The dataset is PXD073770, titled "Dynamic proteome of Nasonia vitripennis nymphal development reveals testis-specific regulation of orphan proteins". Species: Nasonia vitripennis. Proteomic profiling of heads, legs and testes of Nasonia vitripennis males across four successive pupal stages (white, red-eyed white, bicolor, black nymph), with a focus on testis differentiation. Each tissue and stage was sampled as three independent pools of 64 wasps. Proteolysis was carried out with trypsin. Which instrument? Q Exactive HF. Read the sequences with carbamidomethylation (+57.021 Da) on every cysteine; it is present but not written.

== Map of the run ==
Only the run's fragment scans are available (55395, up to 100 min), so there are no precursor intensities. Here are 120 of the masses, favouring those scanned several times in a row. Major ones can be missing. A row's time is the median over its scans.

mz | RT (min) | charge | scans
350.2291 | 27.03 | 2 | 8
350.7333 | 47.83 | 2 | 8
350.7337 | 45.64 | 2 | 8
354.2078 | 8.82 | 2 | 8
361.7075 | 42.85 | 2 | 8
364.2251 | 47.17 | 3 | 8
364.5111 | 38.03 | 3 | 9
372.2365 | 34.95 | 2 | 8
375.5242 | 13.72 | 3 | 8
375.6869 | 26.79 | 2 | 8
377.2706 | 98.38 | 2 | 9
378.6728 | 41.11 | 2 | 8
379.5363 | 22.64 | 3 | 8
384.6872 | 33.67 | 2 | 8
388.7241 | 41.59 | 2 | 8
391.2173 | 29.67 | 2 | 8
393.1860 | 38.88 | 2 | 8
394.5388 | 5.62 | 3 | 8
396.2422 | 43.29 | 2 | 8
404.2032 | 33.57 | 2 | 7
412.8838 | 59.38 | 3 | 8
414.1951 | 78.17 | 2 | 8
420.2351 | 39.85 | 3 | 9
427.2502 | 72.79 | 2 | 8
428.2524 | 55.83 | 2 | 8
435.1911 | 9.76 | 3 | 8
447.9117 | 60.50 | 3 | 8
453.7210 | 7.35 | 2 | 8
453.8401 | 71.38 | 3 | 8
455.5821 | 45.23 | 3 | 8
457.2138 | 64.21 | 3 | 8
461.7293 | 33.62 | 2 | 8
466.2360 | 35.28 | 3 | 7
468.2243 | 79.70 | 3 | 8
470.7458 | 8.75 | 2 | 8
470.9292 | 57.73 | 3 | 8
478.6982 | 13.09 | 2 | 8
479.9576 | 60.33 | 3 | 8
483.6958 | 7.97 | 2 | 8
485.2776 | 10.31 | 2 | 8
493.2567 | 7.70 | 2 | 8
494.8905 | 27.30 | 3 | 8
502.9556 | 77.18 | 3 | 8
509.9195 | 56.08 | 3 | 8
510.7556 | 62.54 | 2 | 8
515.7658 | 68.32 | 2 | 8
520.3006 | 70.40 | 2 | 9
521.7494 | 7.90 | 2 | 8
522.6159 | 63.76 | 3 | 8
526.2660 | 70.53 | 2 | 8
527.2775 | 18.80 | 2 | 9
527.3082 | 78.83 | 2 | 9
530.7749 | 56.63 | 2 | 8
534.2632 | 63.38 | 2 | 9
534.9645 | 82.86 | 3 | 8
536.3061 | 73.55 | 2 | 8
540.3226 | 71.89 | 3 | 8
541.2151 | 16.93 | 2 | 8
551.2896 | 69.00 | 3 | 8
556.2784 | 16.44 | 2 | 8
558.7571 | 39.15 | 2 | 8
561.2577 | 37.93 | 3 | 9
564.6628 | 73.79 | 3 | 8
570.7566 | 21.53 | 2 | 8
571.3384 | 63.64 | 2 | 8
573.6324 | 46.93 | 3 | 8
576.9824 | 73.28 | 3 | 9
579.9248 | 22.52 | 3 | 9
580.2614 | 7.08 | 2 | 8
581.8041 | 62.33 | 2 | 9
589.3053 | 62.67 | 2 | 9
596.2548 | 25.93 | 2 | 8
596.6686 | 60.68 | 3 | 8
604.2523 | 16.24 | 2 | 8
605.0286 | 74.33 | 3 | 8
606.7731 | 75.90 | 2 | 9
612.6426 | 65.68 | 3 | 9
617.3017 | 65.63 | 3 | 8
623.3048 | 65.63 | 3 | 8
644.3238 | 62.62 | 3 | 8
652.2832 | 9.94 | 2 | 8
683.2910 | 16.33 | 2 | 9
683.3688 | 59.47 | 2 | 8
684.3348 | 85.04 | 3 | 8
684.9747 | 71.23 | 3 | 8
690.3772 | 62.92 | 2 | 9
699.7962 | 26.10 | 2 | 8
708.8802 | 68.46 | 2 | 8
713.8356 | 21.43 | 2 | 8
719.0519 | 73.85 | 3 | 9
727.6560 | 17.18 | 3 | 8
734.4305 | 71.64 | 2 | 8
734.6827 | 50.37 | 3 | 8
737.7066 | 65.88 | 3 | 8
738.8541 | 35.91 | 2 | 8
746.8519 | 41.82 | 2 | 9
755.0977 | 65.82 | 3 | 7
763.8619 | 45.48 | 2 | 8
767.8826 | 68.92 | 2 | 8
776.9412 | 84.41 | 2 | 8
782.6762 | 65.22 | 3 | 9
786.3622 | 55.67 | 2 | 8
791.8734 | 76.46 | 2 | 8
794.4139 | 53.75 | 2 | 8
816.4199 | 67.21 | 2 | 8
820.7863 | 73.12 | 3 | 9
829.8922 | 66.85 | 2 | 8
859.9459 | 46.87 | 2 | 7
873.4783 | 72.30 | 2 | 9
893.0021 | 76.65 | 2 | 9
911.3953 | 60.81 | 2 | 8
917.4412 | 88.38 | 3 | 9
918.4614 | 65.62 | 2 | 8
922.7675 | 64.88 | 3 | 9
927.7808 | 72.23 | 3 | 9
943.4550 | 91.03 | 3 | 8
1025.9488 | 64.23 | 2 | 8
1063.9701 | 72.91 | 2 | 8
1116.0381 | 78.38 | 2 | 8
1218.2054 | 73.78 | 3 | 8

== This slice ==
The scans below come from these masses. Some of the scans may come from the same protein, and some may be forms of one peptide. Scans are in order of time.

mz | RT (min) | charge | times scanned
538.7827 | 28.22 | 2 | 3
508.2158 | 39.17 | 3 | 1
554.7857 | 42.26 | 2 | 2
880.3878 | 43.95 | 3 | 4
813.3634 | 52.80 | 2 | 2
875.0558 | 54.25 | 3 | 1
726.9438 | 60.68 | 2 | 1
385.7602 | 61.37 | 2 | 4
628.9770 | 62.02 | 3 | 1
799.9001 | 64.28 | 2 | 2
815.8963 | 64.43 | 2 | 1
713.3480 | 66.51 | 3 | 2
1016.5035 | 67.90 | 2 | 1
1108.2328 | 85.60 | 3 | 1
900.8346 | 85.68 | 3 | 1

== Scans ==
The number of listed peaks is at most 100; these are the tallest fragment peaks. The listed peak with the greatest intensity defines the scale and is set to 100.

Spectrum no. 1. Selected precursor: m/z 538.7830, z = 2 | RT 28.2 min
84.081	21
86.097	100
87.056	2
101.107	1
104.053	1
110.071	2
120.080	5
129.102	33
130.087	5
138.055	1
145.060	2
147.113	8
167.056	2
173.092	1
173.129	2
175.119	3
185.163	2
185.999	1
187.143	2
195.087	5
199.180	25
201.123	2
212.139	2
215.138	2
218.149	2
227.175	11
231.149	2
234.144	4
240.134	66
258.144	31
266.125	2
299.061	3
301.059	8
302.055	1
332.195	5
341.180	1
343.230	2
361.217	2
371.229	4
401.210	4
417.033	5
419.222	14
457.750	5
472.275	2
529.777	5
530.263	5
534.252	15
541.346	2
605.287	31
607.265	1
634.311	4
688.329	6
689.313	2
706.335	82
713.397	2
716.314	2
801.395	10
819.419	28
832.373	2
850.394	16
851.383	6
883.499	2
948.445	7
Likeliest peptide: GSLLTADSNAK [0.99]
Ion assignments: [(84.08, "immonium K-NH3"), (86.10, "immonium L/I"), (87.06, "immonium N"), (101.11, "immonium K"), (129.10, "y1-H2O"), (130.09, "y1-NH3"), (145.06, "b2"), (147.11, "y1"), (173.09, "int TA"), (187.14, "int LT-CO"), (199.18, "int LL-CO"), (201.12, "y2-NH3"), (215.14, "int LT"), (218.15, "y2"), (227.18, "int LL"), (240.13, "b3-H2O"), (258.14, "b3"), (332.20, "y3"), (371.23, "b4"), (401.21, "y4-H2O"), (419.22, "y4"), (457.75, "y9-H2O 2+"), (472.28, "b5"), (529.78, "prec-H2O 2+"), (530.26, "prec-NH3 2+"), (534.25, "y5"), (605.29, "y6"), (688.33, "y7-H2O"), (689.31, "y7-NH3"), (706.34, "y7"), (819.42, "y8")]

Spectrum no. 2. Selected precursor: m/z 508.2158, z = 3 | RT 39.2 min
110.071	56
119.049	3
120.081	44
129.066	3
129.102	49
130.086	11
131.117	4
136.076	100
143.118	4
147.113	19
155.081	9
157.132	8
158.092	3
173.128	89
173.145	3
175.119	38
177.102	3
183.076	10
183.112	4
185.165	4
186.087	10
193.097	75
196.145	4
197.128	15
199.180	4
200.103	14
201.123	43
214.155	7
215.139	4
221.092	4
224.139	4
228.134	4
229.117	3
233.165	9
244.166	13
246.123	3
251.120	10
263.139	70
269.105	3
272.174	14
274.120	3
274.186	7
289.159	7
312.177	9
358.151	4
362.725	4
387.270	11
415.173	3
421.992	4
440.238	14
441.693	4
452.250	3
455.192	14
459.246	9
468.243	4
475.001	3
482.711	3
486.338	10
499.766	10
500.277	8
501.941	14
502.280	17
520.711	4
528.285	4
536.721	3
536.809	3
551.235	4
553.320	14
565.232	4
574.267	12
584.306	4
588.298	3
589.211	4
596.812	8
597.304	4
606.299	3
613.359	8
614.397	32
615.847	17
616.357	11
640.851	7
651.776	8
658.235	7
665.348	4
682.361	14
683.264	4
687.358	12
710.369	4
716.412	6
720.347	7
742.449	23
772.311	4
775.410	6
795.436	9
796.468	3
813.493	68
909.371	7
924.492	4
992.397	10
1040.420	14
Likeliest peptide: unidentified

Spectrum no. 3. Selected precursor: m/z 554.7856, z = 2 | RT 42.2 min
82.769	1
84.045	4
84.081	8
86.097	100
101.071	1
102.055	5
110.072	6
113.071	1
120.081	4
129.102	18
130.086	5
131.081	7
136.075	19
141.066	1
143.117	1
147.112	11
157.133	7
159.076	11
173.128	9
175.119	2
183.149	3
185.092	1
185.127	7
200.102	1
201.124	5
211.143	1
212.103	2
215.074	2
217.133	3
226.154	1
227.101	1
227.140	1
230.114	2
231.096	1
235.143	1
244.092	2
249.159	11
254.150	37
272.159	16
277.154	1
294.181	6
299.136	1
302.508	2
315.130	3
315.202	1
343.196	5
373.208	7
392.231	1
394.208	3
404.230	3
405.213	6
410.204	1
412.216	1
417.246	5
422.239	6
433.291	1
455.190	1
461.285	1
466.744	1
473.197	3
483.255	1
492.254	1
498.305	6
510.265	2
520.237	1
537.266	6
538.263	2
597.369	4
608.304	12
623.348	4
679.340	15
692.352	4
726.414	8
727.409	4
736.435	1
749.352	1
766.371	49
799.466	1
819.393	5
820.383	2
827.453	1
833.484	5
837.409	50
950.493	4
Likeliest peptide: ASIASAADQFK [0.99]
Ion assignments: [(84.05, "immonium Q-NH3"), (84.08, "immonium K-NH3"), (86.10, "immonium L/I"), (101.07, "immonium Q"), (120.08, "immonium F"), (129.10, "y1-H2O"), (130.09, "y1-NH3"), (131.08, "a2"), (141.07, "b2-H2O"), (147.11, "y1"), (157.13, "int IA-CO"), (159.08, "b2"), (173.13, "int SI-CO"), (185.13, "int IA"), (201.12, "int SI"), (212.10, "int ASA-H2O"), (230.11, "int ASA"), (244.09, "int DQ"), (254.15, "b3-H2O"), (272.16, "b3"), (277.15, "y2-NH3"), (294.18, "y2"), (315.13, "int ADQ"), (315.20, "a4"), (343.20, "b4"), (404.23, "y3-H2O"), (405.21, "y3-NH3"), (410.20, "y8-H2O 2+"), (412.22, "b5-H2O"), (422.24, "y3"), (466.74, "y9-H2O 2+"), (483.26, "b6-H2O"), (510.27, "y10-H2O 2+"), (520.24, "y4-NH3"), (537.27, "y4"), (608.30, "y5"), (679.34, "y6"), (749.35, "y7-NH3"), (766.37, "y7"), (819.39, "y8-H2O"), (820.38, "y8-NH3"), (837.41, "y8"), (950.49, "y9")]
Probably co-isolated: LREVVETPLLHPEK/3 at m/z 553.99, with y3 373.21, b4 498.31, b5 597.37, y5 623.35, b6 726.41, y6 736.44, y7 833.48

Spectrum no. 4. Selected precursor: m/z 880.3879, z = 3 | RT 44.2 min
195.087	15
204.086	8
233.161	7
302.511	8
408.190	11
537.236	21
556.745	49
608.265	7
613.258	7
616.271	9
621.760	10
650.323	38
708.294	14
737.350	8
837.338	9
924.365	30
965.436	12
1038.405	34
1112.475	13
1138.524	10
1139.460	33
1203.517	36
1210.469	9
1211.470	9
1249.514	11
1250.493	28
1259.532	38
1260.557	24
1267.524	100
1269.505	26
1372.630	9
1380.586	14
Likeliest peptide: GHLDNISNNM[Oxidation]FIGATNSENGEM[Oxidation]NK [0.99]
Ion assignments: [(195.09, "b2"), (408.19, "y3"), (537.24, "b5"), (556.75, "b10 2+"), (621.76, "b11-NH3 2+"), (650.32, "b6"), (708.29, "y6"), (737.35, "b7"), (837.34, "y7"), (924.37, "y8"), (965.44, "b9"), (1038.41, "y9"), (1112.48, "b10"), (1139.46, "y10"), (1203.52, "y12-CH4SO"), (1249.51, "y12-H2O"), (1250.49, "y12-NH3"), (1259.53, "b11"), (1267.52, "y12"), (1372.63, "b12"), (1380.59, "y13")]

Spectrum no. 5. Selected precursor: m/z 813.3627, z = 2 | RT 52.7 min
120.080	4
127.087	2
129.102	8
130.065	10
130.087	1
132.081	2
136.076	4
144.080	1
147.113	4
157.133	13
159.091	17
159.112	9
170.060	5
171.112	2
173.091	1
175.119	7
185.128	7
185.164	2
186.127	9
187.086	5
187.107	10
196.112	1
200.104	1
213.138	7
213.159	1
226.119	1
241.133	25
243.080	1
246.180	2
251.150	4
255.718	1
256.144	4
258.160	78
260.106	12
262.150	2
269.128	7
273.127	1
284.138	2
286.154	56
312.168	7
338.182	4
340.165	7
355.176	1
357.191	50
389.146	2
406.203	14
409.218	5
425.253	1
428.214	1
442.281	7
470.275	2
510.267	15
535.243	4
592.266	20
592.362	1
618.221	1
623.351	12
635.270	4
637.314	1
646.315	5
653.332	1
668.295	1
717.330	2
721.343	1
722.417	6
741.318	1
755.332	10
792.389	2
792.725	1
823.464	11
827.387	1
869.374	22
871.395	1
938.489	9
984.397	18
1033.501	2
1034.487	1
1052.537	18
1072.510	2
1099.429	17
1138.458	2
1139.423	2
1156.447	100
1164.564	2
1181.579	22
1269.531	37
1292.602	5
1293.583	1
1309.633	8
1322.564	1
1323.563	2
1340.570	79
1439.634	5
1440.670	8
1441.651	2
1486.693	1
Likeliest peptide: WVAIGDDNYGEGSSR [0.99]
Ion assignments: [(136.08, "immonium Y"), (157.13, "int AI-CO"), (159.09, "immonium W"), (171.11, "int VA"), (175.12, "y1"), (185.13, "int AI"), (258.16, "a2"), (262.15, "y2"), (286.15, "b2"), (357.19, "b3"), (406.20, "y4"), (442.28, "a4"), (470.28, "b4"), (535.24, "y5"), (592.27, "y6"), (635.27, "y12 2+"), (755.33, "y7"), (869.37, "y8"), (871.40, "b8"), (984.40, "y9"), (1099.43, "y10"), (1139.42, "y11-NH3"), (1156.45, "y11"), (1269.53, "y12"), (1322.56, "y13-H2O"), (1323.56, "y13-H2O iso1"), (1340.57, "y13"), (1439.63, "y14")]

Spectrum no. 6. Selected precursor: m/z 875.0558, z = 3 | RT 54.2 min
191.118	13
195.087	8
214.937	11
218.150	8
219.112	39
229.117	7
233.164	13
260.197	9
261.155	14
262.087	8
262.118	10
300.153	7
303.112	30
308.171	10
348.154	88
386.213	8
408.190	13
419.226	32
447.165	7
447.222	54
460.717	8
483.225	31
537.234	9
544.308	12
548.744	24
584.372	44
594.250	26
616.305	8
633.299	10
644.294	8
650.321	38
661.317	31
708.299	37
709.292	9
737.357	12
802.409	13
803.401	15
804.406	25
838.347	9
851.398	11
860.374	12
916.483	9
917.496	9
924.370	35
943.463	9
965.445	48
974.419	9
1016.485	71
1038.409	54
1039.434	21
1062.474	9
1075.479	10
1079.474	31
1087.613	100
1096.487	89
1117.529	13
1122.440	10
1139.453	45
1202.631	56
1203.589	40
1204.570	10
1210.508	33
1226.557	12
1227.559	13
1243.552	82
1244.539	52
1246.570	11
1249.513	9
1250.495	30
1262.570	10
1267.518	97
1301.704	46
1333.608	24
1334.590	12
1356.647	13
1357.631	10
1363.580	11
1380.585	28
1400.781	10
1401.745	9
Relative to scan 4, the neutral mass is about 16.00 Da lighter. Recurring here: scan 4's b9, y3, y6, y8, y9, y10, y12 and y13. Shifted by that mass, divided by the ion's charge: that scan's b10 to 1096.49, b10 2+ to 548.74, b11 to 1243.55, b12 to 1356.65.
Likeliest peptide: GHLDNISNNMFIGATNSENGEM[Oxidation]NK [0.99]
Ion assignments: [(195.09, "b2"), (229.12, "int LD"), (261.16, "y2"), (262.09, "int M[Oxidation]N"), (308.17, "b3"), (408.19, "y3"), (447.17, "int SNNM"), (483.23, "b9 2+"), (537.23, "b5"), (548.74, "b10 2+"), (594.25, "y5"), (633.30, "b6-NH3"), (644.29, "y6-CH4SO"), (650.32, "b6"), (708.30, "y6"), (737.36, "b7"), (851.40, "b8"), (860.37, "y8-CH4SO"), (924.37, "y8"), (965.45, "b9"), (974.42, "y9-CH4SO"), (1038.41, "y9"), (1079.47, "b10-NH3"), (1096.49, "b10"), (1122.44, "y10-NH3"), (1139.45, "y10"), (1210.51, "y11"), (1243.55, "b11"), (1249.51, "y12-H2O"), (1250.50, "y12-NH3"), (1267.52, "y12"), (1356.65, "b12"), (1363.58, "y13-NH3"), (1380.59, "y13")]

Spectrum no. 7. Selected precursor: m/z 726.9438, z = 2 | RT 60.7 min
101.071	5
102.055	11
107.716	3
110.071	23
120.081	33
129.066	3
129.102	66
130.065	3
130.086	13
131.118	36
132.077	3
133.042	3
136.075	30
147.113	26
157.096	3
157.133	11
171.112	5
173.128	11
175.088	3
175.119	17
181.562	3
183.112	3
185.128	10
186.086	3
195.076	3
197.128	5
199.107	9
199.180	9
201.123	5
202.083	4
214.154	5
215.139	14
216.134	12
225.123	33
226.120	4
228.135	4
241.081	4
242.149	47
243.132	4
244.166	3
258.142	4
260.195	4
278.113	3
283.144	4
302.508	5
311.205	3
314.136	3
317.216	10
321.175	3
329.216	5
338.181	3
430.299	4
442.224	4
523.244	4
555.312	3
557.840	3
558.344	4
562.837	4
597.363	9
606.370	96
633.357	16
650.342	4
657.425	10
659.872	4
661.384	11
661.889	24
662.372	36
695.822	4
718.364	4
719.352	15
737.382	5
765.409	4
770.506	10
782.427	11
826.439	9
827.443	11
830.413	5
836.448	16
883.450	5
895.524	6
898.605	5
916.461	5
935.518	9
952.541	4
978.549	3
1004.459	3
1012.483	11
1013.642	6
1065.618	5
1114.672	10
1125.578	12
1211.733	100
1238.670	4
Likeliest peptide: IQPTDKINILGLK [0.99]
Ion assignments: [(101.07, "immonium Q"), (129.10, "y1-H2O"), (130.09, "y1-NH3"), (147.11, "y1"), (171.11, "int LG"), (199.11, "int PT"), (214.15, "a2"), (225.12, "b2-NH3"), (228.14, "int IN"), (242.15, "b2"), (260.20, "y2"), (311.21, "a3"), (317.22, "y3"), (329.22, "y6 2+"), (430.30, "y4"), (442.22, "int PTDK"), (555.31, "int PTDKI"), (557.84, "y10 2+"), (558.34, "y10 2+ iso1"), (597.36, "y11-H2O 2+"), (606.37, "y11 2+"), (657.43, "y6"), (661.38, "y12-H2O 2+"), (661.89, "y12-NH3 2+"), (770.51, "y7"), (898.61, "y8"), (1013.64, "y9"), (1114.67, "y10"), (1211.73, "y11")]

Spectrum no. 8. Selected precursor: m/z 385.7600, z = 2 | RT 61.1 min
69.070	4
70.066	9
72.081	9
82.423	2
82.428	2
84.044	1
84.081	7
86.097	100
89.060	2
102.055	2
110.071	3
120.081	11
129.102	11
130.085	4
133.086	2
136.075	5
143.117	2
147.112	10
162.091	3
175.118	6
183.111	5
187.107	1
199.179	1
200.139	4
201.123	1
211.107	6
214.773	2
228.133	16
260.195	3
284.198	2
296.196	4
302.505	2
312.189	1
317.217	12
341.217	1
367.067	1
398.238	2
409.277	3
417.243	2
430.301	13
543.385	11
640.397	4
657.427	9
Relative to scan 7, this peptide measures about 682.37 Da lighter. Shared peaks include that scan's y1, y2, y3, y4 and y6.
Likeliest peptide: INILGLK [0.99]
Ion assignments: [(84.08, "immonium K-NH3"), (86.10, "immonium L/I"), (129.10, "y1-H2O"), (130.09, "y1-NH3"), (147.11, "y1"), (200.14, "a2"), (211.11, "b2-NH3"), (228.13, "b2"), (260.20, "y2"), (284.20, "int ILG"), (317.22, "y3"), (341.22, "b3"), (398.24, "int NILG"), (430.30, "y4"), (543.39, "y5"), (640.40, "y6-NH3"), (657.43, "y6")]

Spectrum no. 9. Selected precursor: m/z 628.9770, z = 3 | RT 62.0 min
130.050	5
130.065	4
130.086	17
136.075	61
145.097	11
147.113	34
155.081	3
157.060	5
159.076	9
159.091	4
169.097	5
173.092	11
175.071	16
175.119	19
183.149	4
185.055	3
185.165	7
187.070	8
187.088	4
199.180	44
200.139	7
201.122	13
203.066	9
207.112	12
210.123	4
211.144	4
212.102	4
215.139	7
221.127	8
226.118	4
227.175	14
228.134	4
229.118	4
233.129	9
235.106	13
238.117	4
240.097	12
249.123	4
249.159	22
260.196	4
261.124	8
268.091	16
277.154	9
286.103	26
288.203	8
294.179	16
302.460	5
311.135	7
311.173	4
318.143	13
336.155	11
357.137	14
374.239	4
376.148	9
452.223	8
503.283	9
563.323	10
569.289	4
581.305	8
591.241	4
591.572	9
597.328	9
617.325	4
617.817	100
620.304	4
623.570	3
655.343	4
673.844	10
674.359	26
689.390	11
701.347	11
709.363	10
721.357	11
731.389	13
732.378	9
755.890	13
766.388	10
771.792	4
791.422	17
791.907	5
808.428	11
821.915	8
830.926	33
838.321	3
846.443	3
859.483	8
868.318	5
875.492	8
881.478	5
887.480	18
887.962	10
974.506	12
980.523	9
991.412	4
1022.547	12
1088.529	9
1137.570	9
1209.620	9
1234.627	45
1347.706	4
Likeliest peptide: DSTAYLPYDKLDENIK [0.99]
Ion assignments: [(130.09, "y1-NH3"), (136.08, "immonium Y"), (147.11, "y1"), (175.07, "a2"), (185.06, "b2-H2O"), (203.07, "b2"), (260.20, "y2"), (286.10, "b3-H2O"), (318.14, "int TAY-H2O"), (336.16, "int TAY"), (357.14, "b4-H2O"), (374.24, "y3"), (376.15, "int PYD"), (503.28, "y4"), (569.29, "y9 2+"), (617.33, "int PYDKL"), (617.82, "y10 2+"), (674.36, "y11 2+"), (731.39, "y6"), (755.89, "y12 2+"), (859.48, "y7"), (974.51, "y8"), (1137.57, "y9"), (1234.63, "y10"), (1347.71, "y11")]

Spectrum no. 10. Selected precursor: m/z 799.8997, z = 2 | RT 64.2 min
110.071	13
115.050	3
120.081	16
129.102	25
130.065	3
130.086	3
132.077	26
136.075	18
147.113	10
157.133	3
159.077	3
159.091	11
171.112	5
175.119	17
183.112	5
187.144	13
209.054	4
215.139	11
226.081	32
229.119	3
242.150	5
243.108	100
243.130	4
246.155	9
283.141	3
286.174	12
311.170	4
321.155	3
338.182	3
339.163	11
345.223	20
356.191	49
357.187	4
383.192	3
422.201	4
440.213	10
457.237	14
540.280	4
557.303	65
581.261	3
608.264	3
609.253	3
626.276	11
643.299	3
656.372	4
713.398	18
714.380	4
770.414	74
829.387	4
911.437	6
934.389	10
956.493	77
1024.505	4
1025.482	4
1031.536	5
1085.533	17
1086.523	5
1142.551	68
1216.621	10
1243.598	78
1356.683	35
Likeliest peptide: NQLTGEWGGVPDVAR [0.99]
Ion assignments: [(115.05, "int GG"), (159.08, "int TG"), (159.09, "immonium W"), (171.11, "int VA"), (175.12, "y1"), (187.14, "int LT-CO"), (215.14, "int LT"), (226.08, "b2-NH3"), (242.15, "int QL"), (243.11, "b2"), (246.16, "y2"), (311.17, "int GGVP"), (338.18, "b3-H2O"), (339.16, "b3-NH3"), (345.22, "y3"), (356.19, "b3"), (383.19, "int PDVA"), (440.21, "b4-NH3"), (457.24, "b4"), (540.28, "y5-NH3"), (557.30, "y5"), (626.28, "b6-NH3"), (643.30, "b6"), (656.37, "y6"), (713.40, "y7"), (770.41, "y8"), (829.39, "b7"), (956.49, "y9"), (1085.53, "y10"), (1142.55, "y11"), (1243.60, "y12"), (1356.68, "y13")]

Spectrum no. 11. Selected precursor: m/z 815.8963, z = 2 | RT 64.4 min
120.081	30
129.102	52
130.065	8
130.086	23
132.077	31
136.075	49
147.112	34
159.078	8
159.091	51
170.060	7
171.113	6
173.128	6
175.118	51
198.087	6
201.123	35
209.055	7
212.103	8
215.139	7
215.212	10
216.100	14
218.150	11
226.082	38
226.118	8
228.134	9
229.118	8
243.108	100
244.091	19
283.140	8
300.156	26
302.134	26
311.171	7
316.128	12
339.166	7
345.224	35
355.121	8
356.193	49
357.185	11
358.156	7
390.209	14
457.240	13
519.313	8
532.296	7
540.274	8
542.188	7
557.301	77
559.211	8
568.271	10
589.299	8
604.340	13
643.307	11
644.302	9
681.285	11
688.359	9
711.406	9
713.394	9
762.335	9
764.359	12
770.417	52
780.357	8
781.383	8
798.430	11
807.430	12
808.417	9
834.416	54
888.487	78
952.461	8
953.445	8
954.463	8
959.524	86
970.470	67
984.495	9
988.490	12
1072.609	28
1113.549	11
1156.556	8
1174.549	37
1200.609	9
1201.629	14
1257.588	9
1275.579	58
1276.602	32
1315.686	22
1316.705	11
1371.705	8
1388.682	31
Compared with scan 10, the neutral mass is about 31.99 Da heavier. The peaks in common include that scan's b3, b4, b6, y1, y3, y5, y7 and y8. Moved by the same mass: that scan's y9 to 988.49, y11 to 1174.55, y12 to 1275.58, y13 to 1388.68.
Likeliest peptide: NQLTGEW[Dioxidation]GGVPDVAR [0.90]
Ion assignments: [(159.08, "int TG"), (159.09, "immonium W"), (171.11, "int VA"), (175.12, "y1"), (215.14, "int LT"), (226.08, "b2-NH3"), (243.11, "b2"), (311.17, "int GGVP"), (339.17, "b3-NH3"), (345.22, "y3"), (356.19, "b3"), (457.24, "b4"), (540.27, "y5-NH3"), (557.30, "y5"), (643.31, "b6"), (713.39, "y7"), (770.42, "y8"), (970.47, "y9-H2O"), (988.49, "y9"), (1156.56, "y11-H2O"), (1174.55, "y11"), (1257.59, "y12-H2O"), (1275.58, "y12"), (1388.68, "y13")]

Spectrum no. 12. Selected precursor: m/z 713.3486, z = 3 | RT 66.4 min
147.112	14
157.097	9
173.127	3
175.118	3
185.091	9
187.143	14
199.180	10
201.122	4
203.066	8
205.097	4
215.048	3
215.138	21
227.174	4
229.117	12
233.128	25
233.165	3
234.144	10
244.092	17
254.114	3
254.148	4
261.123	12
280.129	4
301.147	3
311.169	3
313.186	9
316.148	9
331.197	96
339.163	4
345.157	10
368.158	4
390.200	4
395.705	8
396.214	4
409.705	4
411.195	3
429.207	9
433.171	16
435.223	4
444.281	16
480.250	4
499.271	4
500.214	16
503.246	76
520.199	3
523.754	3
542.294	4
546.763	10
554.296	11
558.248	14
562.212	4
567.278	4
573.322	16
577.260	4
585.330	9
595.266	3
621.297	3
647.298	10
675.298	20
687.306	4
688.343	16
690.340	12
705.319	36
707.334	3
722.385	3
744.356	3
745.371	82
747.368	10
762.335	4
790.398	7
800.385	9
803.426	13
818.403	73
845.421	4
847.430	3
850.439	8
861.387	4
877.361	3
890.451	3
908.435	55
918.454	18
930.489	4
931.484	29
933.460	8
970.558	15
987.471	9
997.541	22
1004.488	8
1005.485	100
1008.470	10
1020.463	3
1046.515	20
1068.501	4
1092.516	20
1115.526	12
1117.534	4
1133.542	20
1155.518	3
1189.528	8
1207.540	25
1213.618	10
Likeliest peptide: GADGKEFLLDSPYGDELPSK [0.99]
Ion assignments: [(147.11, "y1"), (157.10, "y3-H2O 2+"), (185.09, "int SP"), (199.18, "int LL-CO"), (201.12, "int LD-CO"), (203.07, "int DS"), (227.17, "int LL"), (229.12, "int LD"), (233.13, "int PY-CO"), (234.14, "y2"), (244.09, "b3"), (261.12, "int PY"), (301.15, "int DGK"), (313.19, "y3-H2O"), (316.15, "int LDS"), (331.20, "y3"), (390.20, "int EFL"), (409.71, "b8 2+"), (411.20, "b5-H2O"), (429.21, "b5"), (433.17, "int PYGD"), (444.28, "y4"), (503.25, "y9 2+"), (523.75, "b10 2+"), (546.76, "y10 2+"), (558.25, "b6"), (562.21, "int PYGDE"), (567.28, "b11 2+"), (573.32, "y5"), (595.27, "y11-H2O 2+"), (675.30, "int PYGDEL"), (687.31, "b7-H2O"), (688.34, "y6"), (705.32, "b7"), (707.33, "prec-H2O 3+"), (745.37, "y7"), (800.39, "b8-H2O"), (818.40, "b8"), (908.44, "y8"), (931.48, "b9"), (987.47, "y9-H2O"), (1005.49, "y9"), (1046.52, "b10"), (1092.52, "y10"), (1115.53, "b11-H2O"), (1133.54, "b11"), (1189.53, "y11-H2O"), (1207.54, "y11")]

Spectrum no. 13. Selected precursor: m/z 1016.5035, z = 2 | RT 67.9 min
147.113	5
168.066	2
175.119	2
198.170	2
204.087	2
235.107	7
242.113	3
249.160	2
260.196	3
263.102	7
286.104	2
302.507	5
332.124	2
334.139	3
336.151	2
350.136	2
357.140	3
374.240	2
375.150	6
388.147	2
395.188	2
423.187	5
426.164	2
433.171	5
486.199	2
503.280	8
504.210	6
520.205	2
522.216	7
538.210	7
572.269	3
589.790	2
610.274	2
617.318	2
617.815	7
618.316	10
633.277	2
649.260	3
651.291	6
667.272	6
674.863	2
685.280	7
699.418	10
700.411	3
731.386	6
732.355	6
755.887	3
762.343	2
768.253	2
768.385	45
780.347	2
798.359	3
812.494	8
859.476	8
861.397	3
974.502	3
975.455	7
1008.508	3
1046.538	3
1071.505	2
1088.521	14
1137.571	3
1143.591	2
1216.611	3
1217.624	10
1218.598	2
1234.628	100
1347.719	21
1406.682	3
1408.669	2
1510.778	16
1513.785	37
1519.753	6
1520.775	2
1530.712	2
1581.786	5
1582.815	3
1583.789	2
Against scan 9, this peptide measures about 147.08 Da heavier. The peaks in common include scan 9's y6, y7, y8, y9, y10, y10 2+, y11 and y12 2+.
Likeliest peptide: FDSTAYLPYDKLDENIK [0.99]
Ion assignments: [(147.11, "y1"), (235.11, "a2"), (260.20, "y2"), (263.10, "b2"), (332.12, "b3-H2O"), (336.15, "int TAY"), (350.14, "b3"), (374.24, "y3"), (375.15, "int DSTA"), (423.19, "int STAY"), (433.17, "b4-H2O"), (503.28, "y4"), (504.21, "b5-H2O"), (522.22, "b5"), (617.82, "y10 2+"), (618.32, "y5"), (651.29, "b11 2+"), (667.27, "b6-H2O"), (685.28, "b6"), (731.39, "y6"), (732.36, "int PYDKLD"), (755.89, "y12 2+"), (780.35, "b7-H2O"), (798.36, "b7"), (859.48, "y7"), (974.50, "y8"), (1137.57, "y9"), (1216.61, "y10-H2O"), (1217.62, "y10-NH3"), (1234.63, "y10"), (1347.72, "y11"), (1510.78, "y12"), (1581.79, "y13")]

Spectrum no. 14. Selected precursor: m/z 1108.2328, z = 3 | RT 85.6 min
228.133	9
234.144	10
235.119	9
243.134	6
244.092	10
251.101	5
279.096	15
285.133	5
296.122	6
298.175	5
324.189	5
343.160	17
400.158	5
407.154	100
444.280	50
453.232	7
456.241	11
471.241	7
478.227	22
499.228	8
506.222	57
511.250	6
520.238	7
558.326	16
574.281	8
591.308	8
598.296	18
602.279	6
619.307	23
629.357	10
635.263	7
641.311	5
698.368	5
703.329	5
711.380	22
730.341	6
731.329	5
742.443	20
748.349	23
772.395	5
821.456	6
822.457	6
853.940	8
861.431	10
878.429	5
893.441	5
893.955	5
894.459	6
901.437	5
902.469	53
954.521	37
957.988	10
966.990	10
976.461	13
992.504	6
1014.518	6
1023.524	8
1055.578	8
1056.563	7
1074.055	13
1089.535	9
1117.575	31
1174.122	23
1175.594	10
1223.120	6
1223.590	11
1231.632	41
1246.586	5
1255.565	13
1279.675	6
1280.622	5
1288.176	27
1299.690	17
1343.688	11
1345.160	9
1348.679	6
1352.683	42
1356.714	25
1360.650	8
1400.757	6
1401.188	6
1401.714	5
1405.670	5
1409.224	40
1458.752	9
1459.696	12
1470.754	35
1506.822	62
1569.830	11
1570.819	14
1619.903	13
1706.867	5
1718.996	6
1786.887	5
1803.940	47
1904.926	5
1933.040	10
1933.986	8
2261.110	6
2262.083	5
Likeliest peptide: YDQVIELDLSTLEPHVNGPFTPDLANPISK [0.99]
Ion assignments: [(228.13, "int QV"), (234.14, "y2"), (235.12, "int PH"), (243.13, "int IE"), (244.09, "int DQ"), (251.10, "a2"), (279.10, "b2"), (298.18, "int PIS"), (343.16, "int DQV"), (407.15, "b3"), (444.28, "y4"), (456.24, "int DQVI"), (471.24, "int IELD"), (478.23, "a4"), (506.22, "b4"), (511.25, "int PDLAN"), (558.33, "y5"), (591.31, "a5"), (602.28, "b5-NH3"), (619.31, "b5"), (629.36, "y6"), (730.34, "b6-H2O"), (731.33, "b6-NH3"), (742.44, "y7"), (748.35, "b6"), (853.94, "y16 2+"), (861.43, "b7"), (893.96, "y17-NH3 2+"), (894.46, "y17-NH3 2+ iso1"), (902.47, "y17 2+"), (954.52, "y9"), (957.99, "y18-H2O 2+"), (966.99, "y18 2+"), (976.46, "b8"), (1014.52, "y19-H2O 2+"), (1023.52, "y19 2+"), (1055.58, "y10"), (1074.06, "y20 2+"), (1089.54, "b9"), (1117.58, "y21 2+"), (1174.12, "y22 2+"), (1223.12, "y23-NH3 2+"), (1231.63, "y23 2+"), (1279.68, "y24-NH3 2+"), (1288.18, "y24 2+"), (1299.69, "y12"), (1343.69, "y25-H2O 2+"), (1352.68, "y25 2+"), (1356.71, "y13"), (1409.22, "y26 2+"), (1458.75, "y27 2+"), (1470.75, "y14"), (1569.83, "y15"), (1706.87, "y16"), (1786.89, "y17-NH3"), (1803.94, "y17")]

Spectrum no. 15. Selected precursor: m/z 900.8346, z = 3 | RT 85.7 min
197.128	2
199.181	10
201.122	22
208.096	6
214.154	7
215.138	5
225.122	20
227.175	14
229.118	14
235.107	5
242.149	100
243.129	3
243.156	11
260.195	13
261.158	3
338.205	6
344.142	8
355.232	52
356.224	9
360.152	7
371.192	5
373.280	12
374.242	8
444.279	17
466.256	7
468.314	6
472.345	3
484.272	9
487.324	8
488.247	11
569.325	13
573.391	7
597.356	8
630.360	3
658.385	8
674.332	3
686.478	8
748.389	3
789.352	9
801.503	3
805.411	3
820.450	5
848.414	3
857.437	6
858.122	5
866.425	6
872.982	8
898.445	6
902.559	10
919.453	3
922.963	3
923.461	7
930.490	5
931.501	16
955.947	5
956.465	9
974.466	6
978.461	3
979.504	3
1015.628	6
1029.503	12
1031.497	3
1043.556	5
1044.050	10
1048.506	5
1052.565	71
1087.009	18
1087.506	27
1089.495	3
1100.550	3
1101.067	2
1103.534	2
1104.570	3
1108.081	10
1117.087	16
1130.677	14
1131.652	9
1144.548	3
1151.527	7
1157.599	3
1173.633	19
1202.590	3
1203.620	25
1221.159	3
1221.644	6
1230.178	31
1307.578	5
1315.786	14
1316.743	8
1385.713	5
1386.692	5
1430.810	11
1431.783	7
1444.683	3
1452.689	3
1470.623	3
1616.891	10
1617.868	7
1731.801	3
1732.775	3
Likeliest peptide: LQLLEPFDKWDGKDLTDLTVLIK [0.99]
Ion assignments: [(197.13, "int LT-H2O"), (199.18, "int LL-CO"), (201.12, "int TV"), (214.15, "a2"), (215.14, "int LT"), (225.12, "b2-NH3"), (227.18, "int LL"), (229.12, "int DL"), (242.15, "b2"), (260.20, "y2"), (338.21, "b3-NH3"), (355.23, "b3"), (360.15, "int PFD"), (373.28, "y3"), (468.31, "b4"), (472.35, "y4"), (484.27, "int QLLE"), (488.25, "int PFDK"), (573.39, "y5"), (597.36, "b5"), (658.39, "y12 2+"), (674.33, "int PFDKW"), (686.48, "y6"), (789.35, "int PFDKWD"), (801.50, "y7"), (820.45, "y21 3+"), (872.98, "y15 2+"), (902.56, "y8"), (1015.63, "y9"), (1043.56, "y18-H2O 2+"), (1044.05, "y18-NH3 2+"), (1052.57, "y18 2+"), (1108.08, "y19-H2O 2+"), (1117.09, "y19 2+"), (1130.68, "y10"), (1173.63, "y20 2+"), (1221.16, "b21 2+"), (1221.64, "y21-NH3 2+"), (1230.18, "y21 2+"), (1315.79, "y12"), (1385.71, "b11"), (1430.81, "y13"), (1616.89, "y14")]

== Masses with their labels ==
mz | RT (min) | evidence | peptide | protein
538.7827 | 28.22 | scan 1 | GSLLTADSNAK | Aconitate hydratase, mitochondrial (A0A7M7IW42)
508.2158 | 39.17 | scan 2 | unknown | -
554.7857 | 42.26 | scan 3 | ASIASAADQFK | Aconitate hydratase, mitochondrial (A0A7M7IW42)
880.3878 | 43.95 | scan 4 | GHLDNISNNM[Oxidation]FIGATNSENGEM[Oxidation]NK | Aconitate hydratase, mitochondrial (A0A7M7IW42)
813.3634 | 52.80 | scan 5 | WVAIGDDNYGEGSSR | Aconitate hydratase, mitochondrial (A0A7M7IW42)
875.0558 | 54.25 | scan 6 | GHLDNISNNMFIGATNSENGEM[Oxidation]NK | Aconitate hydratase, mitochondrial (A0A7M7IW42)
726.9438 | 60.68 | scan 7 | IQPTDKINILGLK | Aconitate hydratase, mitochondrial (A0A7M7IW42)
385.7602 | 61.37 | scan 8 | INILGLK | Aconitate hydratase, mitochondrial (A0A7M7IW42)
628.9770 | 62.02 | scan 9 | DSTAYLPYDKLDENIK | Aconitate hydratase, mitochondrial (A0A7M7IW42)
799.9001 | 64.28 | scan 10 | NQLTGEWGGVPDVAR | Aconitate hydratase, mitochondrial (A0A7M7IW42)
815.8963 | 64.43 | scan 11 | NQLTGEW[Dioxidation]GGVPDVAR | Aconitate hydratase, mitochondrial (A0A7M7IW42)
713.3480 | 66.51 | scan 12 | GADGKEFLLDSPYGDELPSK | Aconitate hydratase, mitochondrial (A0A7M7IW42)
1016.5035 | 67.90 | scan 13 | FDSTAYLPYDKLDENIK | Aconitate hydratase, mitochondrial (A0A7M7IW42)
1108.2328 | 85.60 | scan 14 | YDQVIELDLSTLEPHVNGPFTPDLANPISK | Aconitate hydratase, mitochondrial (A0A7M7IW42)
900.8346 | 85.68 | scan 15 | LQLLEPFDKWDGKDLTDLTVLIK | Aconitate hydratase, mitochondrial (A0A7M7IW42)

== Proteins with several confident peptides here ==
- Scans 1, 3, 4, 5, 6, 7, 8, 9, 10, 11, 12, 13, 14 and 15: 12 peptides of Aconitate hydratase, mitochondrial (A0A7M7IW42). These scans cover residues 42-58, 318-369, 522-541, 571-593, 614-637, 640-654, 663-677 and 724-736 of its 788 residues.